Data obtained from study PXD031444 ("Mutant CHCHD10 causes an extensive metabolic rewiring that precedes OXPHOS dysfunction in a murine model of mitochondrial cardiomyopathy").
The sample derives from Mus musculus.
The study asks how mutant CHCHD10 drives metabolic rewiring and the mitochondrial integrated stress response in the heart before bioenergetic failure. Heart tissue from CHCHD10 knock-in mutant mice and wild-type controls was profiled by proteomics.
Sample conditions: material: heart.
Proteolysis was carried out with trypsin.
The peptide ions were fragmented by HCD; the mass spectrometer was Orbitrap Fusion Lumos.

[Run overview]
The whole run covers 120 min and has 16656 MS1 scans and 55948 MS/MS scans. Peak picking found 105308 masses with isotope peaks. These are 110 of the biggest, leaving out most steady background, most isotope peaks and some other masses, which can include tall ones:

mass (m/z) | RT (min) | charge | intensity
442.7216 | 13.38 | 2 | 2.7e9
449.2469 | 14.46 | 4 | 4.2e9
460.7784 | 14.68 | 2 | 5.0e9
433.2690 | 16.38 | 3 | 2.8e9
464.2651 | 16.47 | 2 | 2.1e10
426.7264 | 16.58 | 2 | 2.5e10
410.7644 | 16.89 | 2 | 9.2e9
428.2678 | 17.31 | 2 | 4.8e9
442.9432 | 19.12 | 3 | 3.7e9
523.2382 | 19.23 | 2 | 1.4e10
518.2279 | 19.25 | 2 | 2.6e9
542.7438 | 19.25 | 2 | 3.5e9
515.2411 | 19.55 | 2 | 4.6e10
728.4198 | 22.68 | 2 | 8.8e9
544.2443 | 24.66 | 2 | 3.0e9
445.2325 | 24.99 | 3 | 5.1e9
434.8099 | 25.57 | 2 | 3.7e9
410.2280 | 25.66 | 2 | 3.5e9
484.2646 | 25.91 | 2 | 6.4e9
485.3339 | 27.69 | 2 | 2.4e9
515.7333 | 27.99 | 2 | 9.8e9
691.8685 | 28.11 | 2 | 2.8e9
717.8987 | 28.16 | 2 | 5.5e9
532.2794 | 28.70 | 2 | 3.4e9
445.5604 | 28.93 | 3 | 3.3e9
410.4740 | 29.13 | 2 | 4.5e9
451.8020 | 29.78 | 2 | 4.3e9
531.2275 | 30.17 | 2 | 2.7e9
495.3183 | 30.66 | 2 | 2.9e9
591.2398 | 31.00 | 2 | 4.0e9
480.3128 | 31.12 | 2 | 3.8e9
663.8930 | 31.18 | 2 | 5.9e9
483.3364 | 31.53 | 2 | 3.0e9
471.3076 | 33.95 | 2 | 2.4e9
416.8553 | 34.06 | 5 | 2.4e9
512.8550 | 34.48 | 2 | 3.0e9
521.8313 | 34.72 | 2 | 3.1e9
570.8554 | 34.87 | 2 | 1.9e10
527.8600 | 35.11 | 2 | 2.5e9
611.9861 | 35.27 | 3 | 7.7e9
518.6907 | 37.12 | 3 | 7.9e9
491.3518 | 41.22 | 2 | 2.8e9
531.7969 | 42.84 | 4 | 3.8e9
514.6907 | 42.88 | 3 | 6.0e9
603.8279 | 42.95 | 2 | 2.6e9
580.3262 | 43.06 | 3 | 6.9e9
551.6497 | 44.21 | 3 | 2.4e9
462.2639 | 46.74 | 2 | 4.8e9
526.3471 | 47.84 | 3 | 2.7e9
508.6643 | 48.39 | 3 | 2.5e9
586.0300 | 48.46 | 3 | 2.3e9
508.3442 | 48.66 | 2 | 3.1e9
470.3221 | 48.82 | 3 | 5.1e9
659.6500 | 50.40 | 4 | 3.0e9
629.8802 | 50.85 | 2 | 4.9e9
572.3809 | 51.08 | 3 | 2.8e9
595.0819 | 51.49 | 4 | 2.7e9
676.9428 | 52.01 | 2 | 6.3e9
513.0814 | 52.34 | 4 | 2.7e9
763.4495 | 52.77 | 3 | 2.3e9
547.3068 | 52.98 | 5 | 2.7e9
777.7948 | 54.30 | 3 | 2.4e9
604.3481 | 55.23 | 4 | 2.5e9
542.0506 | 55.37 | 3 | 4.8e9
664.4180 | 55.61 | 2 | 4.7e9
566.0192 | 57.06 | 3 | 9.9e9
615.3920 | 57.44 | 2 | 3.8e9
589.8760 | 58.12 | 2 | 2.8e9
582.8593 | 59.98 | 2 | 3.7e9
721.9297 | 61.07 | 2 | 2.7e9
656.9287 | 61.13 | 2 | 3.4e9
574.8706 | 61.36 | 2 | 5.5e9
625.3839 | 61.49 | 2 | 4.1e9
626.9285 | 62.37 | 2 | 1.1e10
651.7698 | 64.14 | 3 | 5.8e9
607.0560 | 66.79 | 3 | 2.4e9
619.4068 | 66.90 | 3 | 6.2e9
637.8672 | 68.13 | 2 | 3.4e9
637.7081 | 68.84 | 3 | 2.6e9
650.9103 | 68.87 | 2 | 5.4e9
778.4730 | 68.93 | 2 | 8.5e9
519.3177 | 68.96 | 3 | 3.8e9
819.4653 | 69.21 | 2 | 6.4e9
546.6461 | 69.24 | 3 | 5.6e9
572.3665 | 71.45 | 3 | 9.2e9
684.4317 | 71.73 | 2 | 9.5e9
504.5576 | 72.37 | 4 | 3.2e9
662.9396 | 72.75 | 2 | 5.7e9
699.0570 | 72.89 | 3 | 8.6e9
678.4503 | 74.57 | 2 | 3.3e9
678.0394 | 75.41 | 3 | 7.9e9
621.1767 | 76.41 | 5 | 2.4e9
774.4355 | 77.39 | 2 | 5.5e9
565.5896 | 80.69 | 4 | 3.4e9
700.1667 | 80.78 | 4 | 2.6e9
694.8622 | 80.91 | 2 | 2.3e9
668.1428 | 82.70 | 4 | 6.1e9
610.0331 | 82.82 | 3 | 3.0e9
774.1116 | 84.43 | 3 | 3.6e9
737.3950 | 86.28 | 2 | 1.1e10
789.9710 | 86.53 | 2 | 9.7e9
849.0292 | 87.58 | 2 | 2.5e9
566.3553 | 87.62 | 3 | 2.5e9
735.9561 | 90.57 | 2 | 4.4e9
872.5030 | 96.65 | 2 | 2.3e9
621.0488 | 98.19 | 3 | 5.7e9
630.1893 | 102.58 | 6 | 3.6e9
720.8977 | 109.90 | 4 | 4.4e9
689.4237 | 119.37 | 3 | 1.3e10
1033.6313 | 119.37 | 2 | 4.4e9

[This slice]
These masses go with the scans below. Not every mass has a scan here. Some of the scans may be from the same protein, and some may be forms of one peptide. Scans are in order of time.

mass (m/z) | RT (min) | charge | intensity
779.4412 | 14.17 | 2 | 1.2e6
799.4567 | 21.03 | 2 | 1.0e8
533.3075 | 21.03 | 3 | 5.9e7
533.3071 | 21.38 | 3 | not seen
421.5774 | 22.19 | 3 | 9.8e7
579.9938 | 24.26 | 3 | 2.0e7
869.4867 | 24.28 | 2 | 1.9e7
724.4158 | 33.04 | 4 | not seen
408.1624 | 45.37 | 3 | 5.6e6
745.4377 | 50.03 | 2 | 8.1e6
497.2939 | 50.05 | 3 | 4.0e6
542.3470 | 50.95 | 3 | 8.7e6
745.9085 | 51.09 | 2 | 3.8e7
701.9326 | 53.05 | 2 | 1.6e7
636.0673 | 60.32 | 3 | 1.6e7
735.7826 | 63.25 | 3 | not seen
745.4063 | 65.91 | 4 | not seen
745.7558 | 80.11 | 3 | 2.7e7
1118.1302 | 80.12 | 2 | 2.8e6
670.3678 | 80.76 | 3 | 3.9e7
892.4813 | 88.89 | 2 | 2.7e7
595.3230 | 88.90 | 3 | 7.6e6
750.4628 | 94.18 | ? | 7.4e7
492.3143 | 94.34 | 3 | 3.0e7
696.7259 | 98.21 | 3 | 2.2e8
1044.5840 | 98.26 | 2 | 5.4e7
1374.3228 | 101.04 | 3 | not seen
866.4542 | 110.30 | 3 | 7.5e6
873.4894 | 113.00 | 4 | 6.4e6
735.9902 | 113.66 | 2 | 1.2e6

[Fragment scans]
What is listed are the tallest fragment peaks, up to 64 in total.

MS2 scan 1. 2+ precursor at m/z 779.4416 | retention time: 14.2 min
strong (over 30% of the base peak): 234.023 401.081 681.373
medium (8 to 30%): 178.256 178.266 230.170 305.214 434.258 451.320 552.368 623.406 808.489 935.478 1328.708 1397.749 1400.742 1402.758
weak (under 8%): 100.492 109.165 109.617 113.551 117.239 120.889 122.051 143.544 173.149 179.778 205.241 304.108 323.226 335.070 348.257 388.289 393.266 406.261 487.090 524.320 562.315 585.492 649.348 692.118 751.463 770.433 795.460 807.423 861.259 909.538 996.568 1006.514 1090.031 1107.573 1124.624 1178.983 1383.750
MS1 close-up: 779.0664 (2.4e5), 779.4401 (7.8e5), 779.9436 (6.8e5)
Proposed peptide: (tmtpro)-EQSTGQATK(tmtpro)
Confidence: almost certain
From: Copine-6 (Cpne6, Q9Z140)
Fragment assignments:
  434.258 b1
  935.478 b6
  808.489 y5
  552.368 y2
  451.320 y1
  623.406 y3
  305.214 cleaved tag
  649.348 b3
  1006.514 b7
  562.315 b2
  1124.624 y8
  909.538 y6
  770.433 precursor-18^2+
  996.568 y7
  406.261 a1
  751.463 y4
  807.423 b5

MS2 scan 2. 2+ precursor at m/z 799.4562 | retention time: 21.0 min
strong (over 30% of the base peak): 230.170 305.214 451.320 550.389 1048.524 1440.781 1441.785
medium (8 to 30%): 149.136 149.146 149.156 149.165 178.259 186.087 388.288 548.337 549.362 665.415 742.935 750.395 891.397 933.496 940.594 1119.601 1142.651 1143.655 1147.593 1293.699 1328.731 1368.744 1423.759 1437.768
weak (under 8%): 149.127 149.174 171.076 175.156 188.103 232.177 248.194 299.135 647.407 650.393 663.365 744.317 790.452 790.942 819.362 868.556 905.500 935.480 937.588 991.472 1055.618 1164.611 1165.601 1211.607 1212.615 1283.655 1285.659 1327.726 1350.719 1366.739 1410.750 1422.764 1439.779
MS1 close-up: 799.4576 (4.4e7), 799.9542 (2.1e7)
Proposed peptide: (ac)-AGQSDK(tmtpro)DVK(tmtpro)
Confidence: almost certain
From: Cytochrome b5 (Cyb5a, P56395)
Fragment assignments:
  1048.524 b7
  451.320 y1
  550.389 y2
  305.214 cleaved tag
  1147.593 b8
  549.362 y4^2+
  665.415 y3
  933.496 b6
  1119.601 a8
  742.935 y8^2+
  750.395 internal SDK(tmtpro)D
  299.135 b3
  650.393 y6^2+
  905.500 a6
  790.942 precursor-17^2+
  790.452 precursor-18^2+
  663.365 internal DK(tmtpro)D
  171.076 b2
  647.407 y3-18

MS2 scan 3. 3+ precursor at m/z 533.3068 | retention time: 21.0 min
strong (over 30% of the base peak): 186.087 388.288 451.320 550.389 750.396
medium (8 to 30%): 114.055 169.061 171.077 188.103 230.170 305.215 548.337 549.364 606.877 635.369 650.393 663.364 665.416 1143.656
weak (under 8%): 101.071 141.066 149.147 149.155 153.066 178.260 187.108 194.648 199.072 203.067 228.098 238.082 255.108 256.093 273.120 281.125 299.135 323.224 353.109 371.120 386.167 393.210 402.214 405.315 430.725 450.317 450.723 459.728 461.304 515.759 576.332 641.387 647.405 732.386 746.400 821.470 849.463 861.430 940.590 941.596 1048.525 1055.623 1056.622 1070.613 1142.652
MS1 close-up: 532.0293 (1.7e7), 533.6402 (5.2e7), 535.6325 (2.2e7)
Same neutral mass as scan 2, in a different charge state and at about the same time. The peaks in common include that scan's b2, b3, b7, y1, y2, y3, y4^2+ and y6^2+.
Proposed peptide: (ac)-AGQSDK(tmtpro)DVK(tmtpro)
Confidence: almost certain
From: Cytochrome b5 (Cyb5a, P56395)
Fragment assignments:
  451.320 y1
  186.087 internal GQ
  750.396 internal SDK(tmtpro)D
  550.389 y2
  305.215 cleaved tag
  665.416 y3
  650.393 y6^2+
  548.337 internal DK(tmtpro)
  663.364 internal DK(tmtpro)D
  635.369 internal SDK(tmtpro)
  171.077 b2
  114.055 b1
  549.364 y4^2+
  606.877 y5^2+
  299.135 b3
  1048.525 b7
  281.125 b3-18
  515.759 b7-18^2+
  647.405 y3-18
  273.120 internal GQS
  101.071 immonium Q
  386.167 b4
  153.066 b2-18
  641.387 y6-18^2+
  203.067 internal SD
  255.108 internal GQS-18

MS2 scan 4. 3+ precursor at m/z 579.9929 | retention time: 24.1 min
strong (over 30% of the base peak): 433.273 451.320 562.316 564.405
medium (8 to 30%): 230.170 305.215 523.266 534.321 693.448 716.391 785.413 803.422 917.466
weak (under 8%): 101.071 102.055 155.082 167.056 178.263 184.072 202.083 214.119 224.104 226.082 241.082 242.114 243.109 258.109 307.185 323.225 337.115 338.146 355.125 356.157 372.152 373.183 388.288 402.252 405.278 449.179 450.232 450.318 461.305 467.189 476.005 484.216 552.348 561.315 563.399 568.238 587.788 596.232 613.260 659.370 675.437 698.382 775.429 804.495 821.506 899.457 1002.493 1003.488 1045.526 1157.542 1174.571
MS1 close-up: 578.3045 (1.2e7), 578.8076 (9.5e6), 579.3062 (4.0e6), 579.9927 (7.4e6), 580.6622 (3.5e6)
Proposed peptide: (tmtpro)-QEPGSNQEIK(tmtpro)
Confidence: almost certain
From: Phospholipid hydroperoxide glutathione peroxidase GPX4 (Gpx4, O70325)
Fragment assignments:
  562.316 b2
  451.320 y1
  564.405 y2
  433.273 b1
  693.448 y3
  716.391 b4
  803.422 b5
  534.321 a2
  305.215 cleaved tag
  917.466 b6
  785.413 b5-18
  356.157 internal PGSN
  675.437 y3-18
  484.216 internal PGSNQ
  775.429 a5
  402.252 y4-18^2+
  155.082 internal PG
  698.382 b4-18
  258.109 internal QE
  243.109 internal NQ
  613.260 internal PGSNQE
  1174.571 b8
  372.152 internal NQE
  405.278 a1
  821.506 y4
  1157.542 b8-17
  224.104 internal PGS-18
  101.071 immonium Q
  659.370 b3
  184.072 internal SN-18
  242.114 internal PGS
  202.083 internal SN
  102.055 immonium E
  1045.526 b7
  899.457 b6-18

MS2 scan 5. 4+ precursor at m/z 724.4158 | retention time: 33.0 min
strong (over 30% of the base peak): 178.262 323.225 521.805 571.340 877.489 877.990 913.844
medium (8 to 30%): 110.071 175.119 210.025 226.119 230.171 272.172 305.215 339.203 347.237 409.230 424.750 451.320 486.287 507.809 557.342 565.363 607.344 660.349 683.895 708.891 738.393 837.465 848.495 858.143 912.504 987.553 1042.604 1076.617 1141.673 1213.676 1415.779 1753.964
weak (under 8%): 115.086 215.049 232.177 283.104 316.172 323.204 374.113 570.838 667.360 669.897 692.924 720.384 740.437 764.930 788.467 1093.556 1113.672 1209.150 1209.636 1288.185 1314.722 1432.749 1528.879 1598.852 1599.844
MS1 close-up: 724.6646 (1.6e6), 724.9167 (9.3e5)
Proposed peptide: unidentified

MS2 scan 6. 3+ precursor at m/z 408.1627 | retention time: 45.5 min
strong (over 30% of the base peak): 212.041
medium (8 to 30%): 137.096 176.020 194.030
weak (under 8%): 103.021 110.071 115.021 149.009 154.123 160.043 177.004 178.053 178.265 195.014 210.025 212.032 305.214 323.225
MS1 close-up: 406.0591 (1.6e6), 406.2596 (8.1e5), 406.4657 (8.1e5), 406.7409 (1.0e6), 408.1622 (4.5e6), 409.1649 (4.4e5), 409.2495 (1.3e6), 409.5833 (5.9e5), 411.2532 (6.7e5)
Proposed peptide: unknown

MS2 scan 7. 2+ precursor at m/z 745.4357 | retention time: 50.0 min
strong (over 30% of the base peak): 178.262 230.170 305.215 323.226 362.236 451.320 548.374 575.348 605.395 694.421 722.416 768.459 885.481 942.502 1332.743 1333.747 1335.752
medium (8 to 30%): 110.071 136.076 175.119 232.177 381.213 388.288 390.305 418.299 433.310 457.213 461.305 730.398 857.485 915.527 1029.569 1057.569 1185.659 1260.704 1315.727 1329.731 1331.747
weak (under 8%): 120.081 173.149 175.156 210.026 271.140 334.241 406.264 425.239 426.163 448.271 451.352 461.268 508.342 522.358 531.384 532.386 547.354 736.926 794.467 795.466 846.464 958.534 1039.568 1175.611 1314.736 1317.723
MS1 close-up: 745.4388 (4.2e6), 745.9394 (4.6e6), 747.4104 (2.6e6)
Proposed peptide: (tmtpro)-GVNFYGPK(tmtpro)
Confidence: almost certain
From: DDB1- and CUL4-associated factor 8 (Dcaf8, Q8N7N5)
Fragment assignments:
  605.395 y3
  548.374 y2
  722.416 b4
  575.348 b3
  305.215 cleaved tag
  885.481 b5
  768.459 y4
  451.320 y1
  942.502 b6
  362.236 b1
  694.421 a4
  461.305 b2
  857.485 a5
  915.527 y5
  433.310 a2
  1029.569 y6
  136.076 immonium Y
  547.354 a3
  120.081 immonium F
  736.926 precursor-17^2+
  334.241 a1

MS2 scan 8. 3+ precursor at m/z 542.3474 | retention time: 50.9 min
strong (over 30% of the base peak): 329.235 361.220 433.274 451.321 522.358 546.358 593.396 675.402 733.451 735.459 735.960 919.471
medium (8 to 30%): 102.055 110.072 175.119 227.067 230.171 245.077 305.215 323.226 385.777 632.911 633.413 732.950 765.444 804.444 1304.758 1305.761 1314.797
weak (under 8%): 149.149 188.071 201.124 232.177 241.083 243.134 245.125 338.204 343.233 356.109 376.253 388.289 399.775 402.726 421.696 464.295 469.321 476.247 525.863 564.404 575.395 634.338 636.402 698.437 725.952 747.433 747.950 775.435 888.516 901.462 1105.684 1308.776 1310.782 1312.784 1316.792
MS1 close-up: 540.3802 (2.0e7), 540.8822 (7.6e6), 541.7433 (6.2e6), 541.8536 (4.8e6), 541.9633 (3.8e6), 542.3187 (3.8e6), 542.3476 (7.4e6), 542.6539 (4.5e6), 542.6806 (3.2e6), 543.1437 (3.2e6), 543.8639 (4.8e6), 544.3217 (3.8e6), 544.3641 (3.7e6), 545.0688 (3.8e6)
Proposed peptide: (tmtpro)-K(tmtpro)LSLVDVSR
Confidence: highly likely
From: SPRY domain-containing protein 4 (Spryd4, Q91WK1)
Fragment assignments:
  361.220 y3
  633.413 b6^2+ isotope
  632.911 b6^2+
  175.119 y1
  305.215 cleaved tag
  888.516 y8
  525.863 b4^2+
  469.321 b3^2+
  775.435 y7
  245.125 y2-17
  476.247 y4
  575.395 b5^2+

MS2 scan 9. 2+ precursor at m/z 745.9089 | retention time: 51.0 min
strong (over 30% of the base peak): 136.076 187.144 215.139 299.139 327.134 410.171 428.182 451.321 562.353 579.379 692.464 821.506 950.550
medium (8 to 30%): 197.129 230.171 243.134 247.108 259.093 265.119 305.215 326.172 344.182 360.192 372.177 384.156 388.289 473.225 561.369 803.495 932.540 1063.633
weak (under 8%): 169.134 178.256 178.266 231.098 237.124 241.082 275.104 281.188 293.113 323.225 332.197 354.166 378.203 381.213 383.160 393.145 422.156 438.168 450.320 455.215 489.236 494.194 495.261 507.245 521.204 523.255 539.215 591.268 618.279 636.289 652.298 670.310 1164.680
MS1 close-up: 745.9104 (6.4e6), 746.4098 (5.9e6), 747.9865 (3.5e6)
Proposed peptide: YYTLEEIQK(tmtpro)
Confidence: almost certain
From: Cytochrome b5 (Cyb5a, P56395)
Fragment assignments:
  451.321 y1
  579.379 y2
  136.076 immonium Y
  299.139 a2
  410.171 b3-18
  327.134 b2
  692.464 y3
  562.353 y2-17
  821.506 y4
  187.144 internal TL-28
  215.139 internal TL
  428.182 b3
  950.550 y5
  243.134 internal LE
  259.093 internal EE
  265.119 internal YT
  561.369 y2-18
  344.182 internal TLE
  372.177 internal LEE
  305.215 cleaved tag
  247.108 internal YT-18
  473.225 internal TLEE
  803.495 y4-18
  1063.633 y6
  360.192 internal YTL-18
  932.540 y5-18
  197.129 internal TL-18
  326.172 internal TLE-18
  523.255 b4-18
  507.245 internal YTLE
  652.298 b5-18
  1164.680 y7
  241.082 internal EE-18
  354.166 internal LEE-18
  237.124 internal YT-28
  378.203 internal YTL
  231.098 internal EE-28
  670.310 b5

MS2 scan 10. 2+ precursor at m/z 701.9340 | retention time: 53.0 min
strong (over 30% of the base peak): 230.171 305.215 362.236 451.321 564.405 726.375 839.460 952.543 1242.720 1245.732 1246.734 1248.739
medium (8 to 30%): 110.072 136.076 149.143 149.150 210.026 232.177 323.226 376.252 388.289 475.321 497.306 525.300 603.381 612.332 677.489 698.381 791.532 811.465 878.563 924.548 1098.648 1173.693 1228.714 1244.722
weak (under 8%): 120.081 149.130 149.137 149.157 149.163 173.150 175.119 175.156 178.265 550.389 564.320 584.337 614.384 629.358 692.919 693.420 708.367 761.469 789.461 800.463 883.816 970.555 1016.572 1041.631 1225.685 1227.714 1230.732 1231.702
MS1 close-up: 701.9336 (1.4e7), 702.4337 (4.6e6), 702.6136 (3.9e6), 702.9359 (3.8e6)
Proposed peptide: (tmtpro)-GYSNLLK(tmtpro)
Confidence: almost certain
From: Probable ATP-dependent RNA helicase DDX5 (Ddx5, Q61656)
Fragment assignments:
  451.321 y1
  726.375 b4
  839.460 b5
  952.543 b6
  564.405 y2
  305.215 cleaved tag
  362.236 b1
  811.465 a5
  525.300 b2
  612.332 b3
  878.563 y5
  677.489 y3
  497.306 a2
  791.532 y4
  698.381 a4
  136.076 immonium Y
  924.548 a6
  693.420 precursor-17^2+
  1041.631 y6
  708.367 b4-18
  584.337 a3

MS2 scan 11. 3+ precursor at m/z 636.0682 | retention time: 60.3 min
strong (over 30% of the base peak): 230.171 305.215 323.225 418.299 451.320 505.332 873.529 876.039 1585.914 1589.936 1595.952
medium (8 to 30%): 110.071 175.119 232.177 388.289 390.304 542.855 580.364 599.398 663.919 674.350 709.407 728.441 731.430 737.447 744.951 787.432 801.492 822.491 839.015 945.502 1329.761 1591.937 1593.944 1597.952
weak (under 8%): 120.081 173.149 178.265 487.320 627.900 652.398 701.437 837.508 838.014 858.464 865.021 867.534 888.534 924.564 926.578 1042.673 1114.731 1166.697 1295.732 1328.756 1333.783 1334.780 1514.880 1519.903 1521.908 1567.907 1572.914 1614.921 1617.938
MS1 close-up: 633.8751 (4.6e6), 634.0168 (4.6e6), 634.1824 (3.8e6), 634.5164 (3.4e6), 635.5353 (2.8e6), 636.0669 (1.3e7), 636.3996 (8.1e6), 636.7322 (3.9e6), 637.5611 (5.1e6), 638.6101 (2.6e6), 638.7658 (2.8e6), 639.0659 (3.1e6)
Proposed peptide: (tmtpro)-ISFK(tmtpro)LEEK(tmtpro)
Confidence: almost certain
From: SPRY domain-containing protein 4 (Spryd4, Q91WK1)
Fragment assignments:
  418.299 b1
  305.215 cleaved tag
  451.320 y1
  505.332 b2
  744.951 y7^2+
  822.491 y4
  709.407 y3
  390.304 a1
  580.364 y2
  542.855 b4^2+
  728.441 b7^2+
  663.919 b6^2+
  599.398 b5^2+
  487.320 b2-18
  701.437 y6^2+
  120.081 immonium F
  652.398 b3
  627.900 y5^2+

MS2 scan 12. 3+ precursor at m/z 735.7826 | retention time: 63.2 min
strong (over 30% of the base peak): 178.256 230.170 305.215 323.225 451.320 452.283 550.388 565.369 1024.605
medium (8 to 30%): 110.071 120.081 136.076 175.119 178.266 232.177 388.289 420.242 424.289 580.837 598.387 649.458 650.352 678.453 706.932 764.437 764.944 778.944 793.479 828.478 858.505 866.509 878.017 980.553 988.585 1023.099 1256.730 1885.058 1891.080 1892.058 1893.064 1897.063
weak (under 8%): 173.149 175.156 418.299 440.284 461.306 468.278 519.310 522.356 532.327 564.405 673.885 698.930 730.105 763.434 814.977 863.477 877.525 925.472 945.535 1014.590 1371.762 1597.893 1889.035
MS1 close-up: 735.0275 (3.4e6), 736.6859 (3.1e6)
Proposed peptide: (tmtpro)-FLIDK(tmtpro)NGC(cam)VVK(tmtpro)
Confidence: almost certain
From: Phospholipid hydroperoxide glutathione peroxidase GPX4 (Gpx4, O70325)
Fragment assignments:
  451.320 y1
  305.215 cleaved tag
  452.283 b1
  550.388 y2
  565.369 b2
  793.479 b4
  706.932 y7^2+
  828.478 b9^2+
  678.453 b3
  424.289 a1
  778.944 b8^2+
  866.509 y5
  120.081 immonium F
  878.017 b10^2+
  980.553 y6
  764.944 y8^2+ isotope
  649.458 y3
  764.437 y8^2+
  730.105 precursor-17^3+
  877.525 y10^2+
  698.930 b7^2+

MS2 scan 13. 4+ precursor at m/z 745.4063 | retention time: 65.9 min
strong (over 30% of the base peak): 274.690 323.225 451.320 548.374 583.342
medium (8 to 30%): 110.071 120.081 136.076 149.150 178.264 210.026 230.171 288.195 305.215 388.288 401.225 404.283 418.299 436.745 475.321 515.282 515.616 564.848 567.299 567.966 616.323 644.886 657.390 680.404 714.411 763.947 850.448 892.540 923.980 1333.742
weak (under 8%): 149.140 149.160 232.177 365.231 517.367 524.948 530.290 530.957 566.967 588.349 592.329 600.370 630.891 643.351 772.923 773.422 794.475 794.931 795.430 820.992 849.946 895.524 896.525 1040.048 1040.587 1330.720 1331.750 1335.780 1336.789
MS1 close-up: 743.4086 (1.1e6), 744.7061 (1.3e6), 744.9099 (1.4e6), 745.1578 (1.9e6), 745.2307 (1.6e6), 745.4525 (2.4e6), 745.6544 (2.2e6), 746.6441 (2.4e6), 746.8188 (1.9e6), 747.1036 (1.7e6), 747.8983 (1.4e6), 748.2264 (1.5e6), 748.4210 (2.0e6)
Proposed peptide: not identified

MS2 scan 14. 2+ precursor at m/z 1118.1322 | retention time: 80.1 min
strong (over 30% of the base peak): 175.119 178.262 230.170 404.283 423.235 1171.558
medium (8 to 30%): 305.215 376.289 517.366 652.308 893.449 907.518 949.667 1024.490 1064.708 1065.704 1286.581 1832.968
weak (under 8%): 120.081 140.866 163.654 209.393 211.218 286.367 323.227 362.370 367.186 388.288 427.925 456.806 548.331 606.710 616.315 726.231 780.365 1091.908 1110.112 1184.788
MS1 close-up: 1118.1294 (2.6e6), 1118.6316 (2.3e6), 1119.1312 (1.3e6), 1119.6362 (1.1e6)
Proposed peptide: (tmtpro)-VIK(tmtpro)DFMIQGGDFTR
Confidence: almost certain
From: Peptidyl-prolyl cis-trans isomerase B (Ppib, P24369)
Fragment assignments:
  423.235 y3
  1171.558 y10
  404.283 b1
  175.119 y1
  376.289 a1
  305.215 cleaved tag
  517.366 b2
  652.308 y6
  893.449 y8
  1024.490 y9
  1286.581 y11
  949.667 b3
  780.365 y7
  120.081 immonium F

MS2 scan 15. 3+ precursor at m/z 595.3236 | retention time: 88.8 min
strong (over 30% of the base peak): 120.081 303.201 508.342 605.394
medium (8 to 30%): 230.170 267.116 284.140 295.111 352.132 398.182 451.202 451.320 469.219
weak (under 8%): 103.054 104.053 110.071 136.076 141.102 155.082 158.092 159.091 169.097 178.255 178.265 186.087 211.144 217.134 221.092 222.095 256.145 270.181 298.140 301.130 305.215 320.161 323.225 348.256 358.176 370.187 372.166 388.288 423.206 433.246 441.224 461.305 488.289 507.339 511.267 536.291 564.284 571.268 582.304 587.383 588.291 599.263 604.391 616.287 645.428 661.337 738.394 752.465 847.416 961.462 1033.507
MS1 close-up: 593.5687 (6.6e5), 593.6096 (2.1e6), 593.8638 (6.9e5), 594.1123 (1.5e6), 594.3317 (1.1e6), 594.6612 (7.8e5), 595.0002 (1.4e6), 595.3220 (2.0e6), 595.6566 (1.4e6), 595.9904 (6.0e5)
Proposed peptide: MYGVLPWNAFPGK(tmtpro)
Confidence: almost certain
From: Myelin proteolipid protein (Plp1, P60202)
Fragment assignments:
  605.394 y3
  120.081 immonium F
  508.342 y2
  303.201 y3^2+
  451.320 y1
  398.182 internal PWN
  267.116 a2
  469.219 internal PWNA
  284.140 internal PW
  352.132 b3
  295.111 b2
  451.202 b4
  159.091 immonium W
  256.145 internal PW-28
  305.215 cleaved tag
  423.206 a4
  136.076 immonium Y
  752.465 y4
  564.284 b5
  320.161 internal YGV
  536.291 a5
  104.053 immonium M
  433.246 internal YGVL
  270.181 internal GVL
  301.130 internal WN
  616.287 internal PWNAF
  372.166 internal WNA
  158.092 internal NA-28
  155.082 internal PG
  961.462 b8
  511.267 internal LPWN
  847.416 b7
  661.337 b6
  587.383 y3-18
  186.087 internal NA
  221.092 internal YG
  211.144 internal LP

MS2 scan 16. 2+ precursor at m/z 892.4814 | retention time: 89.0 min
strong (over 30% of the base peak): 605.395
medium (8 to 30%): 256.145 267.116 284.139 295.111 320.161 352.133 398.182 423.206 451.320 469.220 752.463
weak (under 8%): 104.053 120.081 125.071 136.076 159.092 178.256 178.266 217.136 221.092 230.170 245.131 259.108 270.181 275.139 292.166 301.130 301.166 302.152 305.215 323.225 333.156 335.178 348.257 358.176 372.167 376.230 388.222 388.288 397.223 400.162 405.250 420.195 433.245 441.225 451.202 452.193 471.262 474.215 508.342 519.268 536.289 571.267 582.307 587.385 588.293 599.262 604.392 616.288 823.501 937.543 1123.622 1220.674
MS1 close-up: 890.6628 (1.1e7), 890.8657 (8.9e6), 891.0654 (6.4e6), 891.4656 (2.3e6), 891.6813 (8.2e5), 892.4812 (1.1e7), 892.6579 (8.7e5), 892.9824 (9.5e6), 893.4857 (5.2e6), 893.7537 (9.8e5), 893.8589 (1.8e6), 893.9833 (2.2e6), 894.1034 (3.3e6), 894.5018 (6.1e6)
The same neutral mass as scan 15, at another charge and at about the same time. The peaks in common include scan 15's b2, b3, b4, y1, y2, y3 and y4.
Proposed peptide: MYGVLPWNAFPGK(tmtpro)
Confidence: almost certain
From: Myelin proteolipid protein (Plp1, P60202)
Fragment assignments:
  605.395 y3
  352.133 b3
  752.463 y4
  469.220 internal PWNA
  398.182 internal PWN
  295.111 b2
  284.139 internal PW
  423.206 a4
  451.320 y1
  267.116 a2
  320.161 internal YGV
  256.145 internal PW-28
  823.501 y5
  1220.674 y8
  508.342 y2
  937.543 y6
  451.202 b4
  270.181 internal GVL
  305.215 cleaved tag
  221.092 internal YG
  616.288 internal PWNAF
  159.092 immonium W
  372.167 internal WNA
  136.076 immonium Y
  120.081 immonium F
  433.245 internal YGVL
  1123.622 y7
  301.130 internal WN
  104.053 immonium M
  587.385 y3-18
  333.156 internal NAF
  397.223 internal LPW
  302.152 internal FPG

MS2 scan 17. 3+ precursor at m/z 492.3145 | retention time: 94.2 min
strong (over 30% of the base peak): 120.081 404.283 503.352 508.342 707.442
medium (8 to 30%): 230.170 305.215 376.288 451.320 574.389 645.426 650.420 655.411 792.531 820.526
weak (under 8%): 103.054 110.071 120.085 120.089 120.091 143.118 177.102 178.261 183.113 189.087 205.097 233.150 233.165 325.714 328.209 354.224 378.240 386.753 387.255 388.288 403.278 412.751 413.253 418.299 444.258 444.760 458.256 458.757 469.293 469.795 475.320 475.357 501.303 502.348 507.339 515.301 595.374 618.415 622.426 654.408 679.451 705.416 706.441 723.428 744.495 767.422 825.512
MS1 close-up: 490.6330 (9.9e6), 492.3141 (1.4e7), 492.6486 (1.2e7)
Proposed peptide: (tmtpro)-VVFGLFGK(tmtpro)
Confidence: almost certain
From: Peptidyl-prolyl cis-trans isomerase B (Ppib, P24369)
Fragment assignments:
  508.342 y2
  120.081 immonium F
  707.442 b4
  503.352 b2
  404.283 b1
  655.411 y3
  820.526 b5
  451.320 y1
  650.420 b3
  376.288 a1
  792.531 a5
  305.215 cleaved tag
  205.097 internal FG
  177.102 internal FG-28
  328.209 y3^2+
  622.426 a3
  475.357 a2
  825.512 y5
  679.451 a4

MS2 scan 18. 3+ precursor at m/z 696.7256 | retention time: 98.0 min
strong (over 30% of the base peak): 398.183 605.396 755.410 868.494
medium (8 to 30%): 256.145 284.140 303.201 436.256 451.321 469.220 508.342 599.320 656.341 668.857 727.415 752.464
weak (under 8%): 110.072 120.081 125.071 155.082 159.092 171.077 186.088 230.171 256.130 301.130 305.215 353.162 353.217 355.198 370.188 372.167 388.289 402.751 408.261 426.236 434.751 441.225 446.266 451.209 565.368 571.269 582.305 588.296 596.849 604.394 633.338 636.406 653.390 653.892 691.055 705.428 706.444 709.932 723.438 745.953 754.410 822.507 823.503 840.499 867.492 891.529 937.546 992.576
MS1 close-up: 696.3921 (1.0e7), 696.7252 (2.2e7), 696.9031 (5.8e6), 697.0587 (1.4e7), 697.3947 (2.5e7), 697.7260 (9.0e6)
Relative to scan 15, this peptide measures about 304.21 Da heavier. Recurring here: scan 15's y1, y2, y3, y3^2+ and y4. Shifted by that mass: scan 15's b2 to 599.320, b3 to 656.341, b4 to 755.410, b5 to 868.494.
Proposed peptide: (tmtpro)-MYGVLPWNAFPGK(tmtpro)
Confidence: almost certain
From: Myelin proteolipid protein (Plp1, P60202)
Fragment assignments:
  605.396 y3
  868.494 b5
  755.410 b4
  398.183 internal PWN
  656.341 b3
  508.342 y2
  469.220 internal PWNA
  303.201 y3^2+
  284.140 internal PW
  451.321 y1
  727.415 a4
  436.256 b1
  256.145 internal PW-28
  752.464 y4
  599.320 b2
  120.081 immonium F
  840.499 a5
  305.215 cleaved tag
  372.167 internal WNA
  301.130 internal WN
  186.088 internal NA
  823.503 y5
  408.261 a1
  159.092 immonium W
  691.055 precursor-17^3+
  155.082 internal PG
  937.546 y6

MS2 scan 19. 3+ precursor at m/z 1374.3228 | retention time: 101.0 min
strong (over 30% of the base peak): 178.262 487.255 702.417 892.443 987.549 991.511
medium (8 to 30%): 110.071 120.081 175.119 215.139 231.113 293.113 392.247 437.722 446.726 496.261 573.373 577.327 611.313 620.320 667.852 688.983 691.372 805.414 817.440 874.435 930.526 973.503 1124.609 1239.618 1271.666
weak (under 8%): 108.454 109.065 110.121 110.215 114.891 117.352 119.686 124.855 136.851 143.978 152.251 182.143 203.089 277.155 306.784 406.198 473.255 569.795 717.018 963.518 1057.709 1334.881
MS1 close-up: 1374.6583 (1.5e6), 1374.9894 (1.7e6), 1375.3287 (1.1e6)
Proposed peptide: (tmtpro)-SGQNNSVFTLYELTSGEDTEDEEFHGLDEATLLR
Confidence: highly likely
From: Vacuolar protein-sorting-associated protein 25 (Vps25, Q9CQ80)
Fragment assignments:
  987.549 y9
  991.511 b7
  892.443 b6
  702.417 y6
  1124.609 y10
  577.327 b3
  805.414 b5
  874.435 b6-18
  175.119 y1
  120.081 immonium F
  573.373 y5
  392.247 b1
  293.113 internal YE
  930.526 y8
  1271.666 y11
  973.503 b7-18
  1239.618 b9
  817.440 y7
  215.139 internal TL
  691.372 b4
  110.071 immonium H
  963.518 a7
  277.155 internal LY
  406.198 internal LYE

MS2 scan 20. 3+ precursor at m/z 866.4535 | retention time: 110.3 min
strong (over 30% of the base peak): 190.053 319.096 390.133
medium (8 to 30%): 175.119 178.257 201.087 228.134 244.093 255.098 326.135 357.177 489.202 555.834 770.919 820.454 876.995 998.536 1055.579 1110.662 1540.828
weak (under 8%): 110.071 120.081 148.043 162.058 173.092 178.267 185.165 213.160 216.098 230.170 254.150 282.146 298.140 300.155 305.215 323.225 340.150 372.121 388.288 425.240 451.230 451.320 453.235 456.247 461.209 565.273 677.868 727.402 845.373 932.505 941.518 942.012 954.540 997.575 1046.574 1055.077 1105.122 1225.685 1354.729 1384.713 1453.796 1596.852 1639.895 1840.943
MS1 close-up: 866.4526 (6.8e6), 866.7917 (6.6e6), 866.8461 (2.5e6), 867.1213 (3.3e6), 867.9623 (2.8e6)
Proposed peptide: (ac)-M(ox)EAVLNELVSVEDLK(tmtpro)NFER
Confidence: almost certain
From: Mitochondrial fission 1 protein (Fis1, Q9CQ92)
Fragment assignments:
  190.053 b1
  319.096 b2
  390.133 b3
  357.177 internal LNE
  489.202 b4
  770.919 y10^2+
  1540.828 y10
  244.093 internal NE
  255.098 b2-64
  555.834 y6^2+
  1055.579 y15^2+ isotope
  201.087 internal EA
  175.119 y1
  820.454 y11^2+
  1110.662 y6
  228.134 internal LN
  998.536 y14^2+
  326.135 b3-64
  876.995 y12^2+
  1354.729 y8
  300.155 internal EAV
  845.373 b7
  1055.077 y15^2+
  1639.895 y11
  162.058 a1
  942.012 y13^2+ isotope
  456.247 internal VLNE
  565.273 y4
  305.215 cleaved tag
  1453.796 y9
  185.165 internal VL-28
  677.868 y8^2+
  941.518 y13^2+
  1225.685 y7
  997.575 y5
  173.092 internal EA-28
  1046.574 y15-17^2+
  372.121 b3-18
  216.098 internal NE-28
  727.402 y9^2+
  451.230 y3
  120.081 immonium F
  932.505 y13-18^2+
  461.209 a4
  282.146 internal EAV-18
  213.160 internal VL

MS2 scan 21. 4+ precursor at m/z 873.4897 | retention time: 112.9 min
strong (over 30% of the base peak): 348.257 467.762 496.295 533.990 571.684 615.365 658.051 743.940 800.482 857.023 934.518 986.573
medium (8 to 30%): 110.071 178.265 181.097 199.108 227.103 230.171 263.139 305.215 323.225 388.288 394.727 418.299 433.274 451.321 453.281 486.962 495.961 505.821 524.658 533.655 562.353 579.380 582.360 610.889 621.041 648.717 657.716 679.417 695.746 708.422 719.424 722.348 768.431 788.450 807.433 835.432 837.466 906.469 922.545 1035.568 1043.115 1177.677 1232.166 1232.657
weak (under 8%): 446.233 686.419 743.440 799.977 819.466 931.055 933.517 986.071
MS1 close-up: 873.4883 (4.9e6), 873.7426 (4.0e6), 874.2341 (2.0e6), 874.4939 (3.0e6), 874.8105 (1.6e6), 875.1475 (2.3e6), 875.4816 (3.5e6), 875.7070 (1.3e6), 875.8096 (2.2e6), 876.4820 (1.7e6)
Proposed peptide: (tmtpro)-IC(cam)K(tmtpro)PLHELIMQLLEETPEEK(tmtpro)Q
Confidence: almost certain
From: Platelet-activating factor acetylhydrolase IB subunit alpha2 (Pafah1b2, Q61206)
Fragment assignments:
  533.990 b8^3+
  496.295 b7^3+
  658.051 b11^3+
  934.518 y5
  571.684 b9^3+
  857.023 b9^2+
  800.482 b8^2+
  986.573 b11^2+
  743.940 b7^2+
  615.365 b10^3+
  467.762 y5^2+
  922.545 b10^2+
  695.746 b12^3+
  1232.657 y18-17^2+
  579.380 y2
  305.215 cleaved tag
  610.889 b5^2+
  562.353 y2-17
  453.281 b6^3+
  1043.115 b12^2+
  708.422 y3
  679.417 b6^2+
  110.071 immonium H
  1035.568 y6
  199.108 internal TP
  1232.166 y18-18^2+
  227.103 internal PE
  788.450 internal PEEK(tmtpro)
  837.466 y4
  505.821 b3^2+
  181.097 internal TP-18
  418.299 b1
  819.466 b15^3+

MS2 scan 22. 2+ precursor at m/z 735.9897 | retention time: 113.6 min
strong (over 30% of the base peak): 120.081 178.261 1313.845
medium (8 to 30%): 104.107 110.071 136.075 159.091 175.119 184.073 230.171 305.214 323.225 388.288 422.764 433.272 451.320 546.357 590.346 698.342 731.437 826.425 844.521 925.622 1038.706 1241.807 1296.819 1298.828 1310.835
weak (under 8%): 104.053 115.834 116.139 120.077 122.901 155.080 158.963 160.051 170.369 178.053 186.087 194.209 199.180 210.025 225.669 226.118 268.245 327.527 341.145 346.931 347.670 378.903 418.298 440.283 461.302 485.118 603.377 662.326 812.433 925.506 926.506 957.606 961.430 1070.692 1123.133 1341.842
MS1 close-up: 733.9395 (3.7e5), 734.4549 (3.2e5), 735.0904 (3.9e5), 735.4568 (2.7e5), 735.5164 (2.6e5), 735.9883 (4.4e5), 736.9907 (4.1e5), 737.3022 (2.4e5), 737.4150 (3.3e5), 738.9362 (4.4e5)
Proposed peptide: (tmtpro)-QLGQLLLLLR
Confidence: almost certain
From: TBC1 domain family member 17 (Tbc1d17, Q8BYH7)
Fragment assignments:
  175.119 y1
  305.214 cleaved tag
  731.437 b4
  433.272 b1
  1038.706 y9
  844.521 b5
  925.622 y8
  546.357 b2
  957.606 b6
  603.377 b3
  1070.692 b7

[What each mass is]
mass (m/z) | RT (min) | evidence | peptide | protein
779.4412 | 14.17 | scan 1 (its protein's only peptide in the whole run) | (tmtpro)-EQSTGQATK(tmtpro) | Cpne6 (rests on one peptide)
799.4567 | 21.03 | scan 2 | (ac)-AGQSDK(tmtpro)DVK(tmtpro) | Cyb5a
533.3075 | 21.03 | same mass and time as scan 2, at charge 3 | (ac)-AGQSDK(tmtpro)DVK(tmtpro) | Cyb5a
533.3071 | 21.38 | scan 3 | (ac)-AGQSDK(tmtpro)DVK(tmtpro) | Cyb5a
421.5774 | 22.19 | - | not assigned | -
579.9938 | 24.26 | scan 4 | (tmtpro)-QEPGSNQEIK(tmtpro) | Gpx4
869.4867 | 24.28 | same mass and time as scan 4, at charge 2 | (tmtpro)-QEPGSNQEIK(tmtpro) | Gpx4
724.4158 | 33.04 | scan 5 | not assigned | -
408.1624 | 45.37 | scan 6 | not assigned | -
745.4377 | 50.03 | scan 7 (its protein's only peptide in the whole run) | (tmtpro)-GVNFYGPK(tmtpro) | Dcaf8 (rests on one peptide)
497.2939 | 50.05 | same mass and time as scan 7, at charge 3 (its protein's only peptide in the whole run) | (tmtpro)-GVNFYGPK(tmtpro) | Dcaf8 (rests on one peptide)
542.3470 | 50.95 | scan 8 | (tmtpro)-K(tmtpro)LSLVDVSR | Spryd4
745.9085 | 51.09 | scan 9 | YYTLEEIQK(tmtpro) | Cyb5a
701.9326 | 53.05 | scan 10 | (tmtpro)-GYSNLLK(tmtpro) | Ddx5
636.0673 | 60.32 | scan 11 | (tmtpro)-ISFK(tmtpro)LEEK(tmtpro) | Spryd4
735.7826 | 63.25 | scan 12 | (tmtpro)-FLIDK(tmtpro)NGC(cam)VVK(tmtpro) | Gpx4
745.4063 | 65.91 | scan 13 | not assigned | -
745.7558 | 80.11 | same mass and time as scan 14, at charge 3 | (tmtpro)-VIK(tmtpro)DFMIQGGDFTR | Ppib
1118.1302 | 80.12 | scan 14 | (tmtpro)-VIK(tmtpro)DFMIQGGDFTR | Ppib
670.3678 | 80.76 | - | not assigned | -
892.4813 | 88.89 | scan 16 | MYGVLPWNAFPGK(tmtpro) | Plp1
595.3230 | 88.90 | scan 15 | MYGVLPWNAFPGK(tmtpro) | Plp1
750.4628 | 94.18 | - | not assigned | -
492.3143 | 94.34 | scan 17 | (tmtpro)-VVFGLFGK(tmtpro) | Ppib
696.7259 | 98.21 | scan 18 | (tmtpro)-MYGVLPWNAFPGK(tmtpro) | Plp1
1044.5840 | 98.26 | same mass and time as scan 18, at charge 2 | (tmtpro)-MYGVLPWNAFPGK(tmtpro) | Plp1
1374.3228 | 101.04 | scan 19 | (tmtpro)-SGQNNSVFTLYELTSGEDTEDEEFHGLDEATLLR | Vps25
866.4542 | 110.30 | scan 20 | (ac)-M(ox)EAVLNELVSVEDLK(tmtpro)NFER | Fis1
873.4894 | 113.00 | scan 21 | (tmtpro)-IC(cam)K(tmtpro)PLHELIMQLLEETPEEK(tmtpro)Q | Pafah1b2
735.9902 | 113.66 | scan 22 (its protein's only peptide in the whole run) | (tmtpro)-QLGQLLLLLR | Tbc1d17 (rests on one peptide)

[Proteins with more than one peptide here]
- Scans 2, 3 and 9: 2 peptides of Cytochrome b5 (Cyb5a, P56395). These scans cover residues 2-19 of its 134 residues.
- Scans 4 and 12: 2 peptides of Phospholipid hydroperoxide glutathione peroxidase GPX4 (Gpx4, O70325). These scans cover residues 108-117 and 168-178 of its 197 residues.
- Scans 8 and 11: 2 peptides of SPRY domain-containing protein 4 (Spryd4, Q91WK1). These scans cover residues 30-37 and 161-169 of its 207 residues.
- Scans 14 and 17: 2 peptides of Peptidyl-prolyl cis-trans isomerase B (Ppib, P24369). These scans cover residues 60-67 and 96-109 of its 216 residues.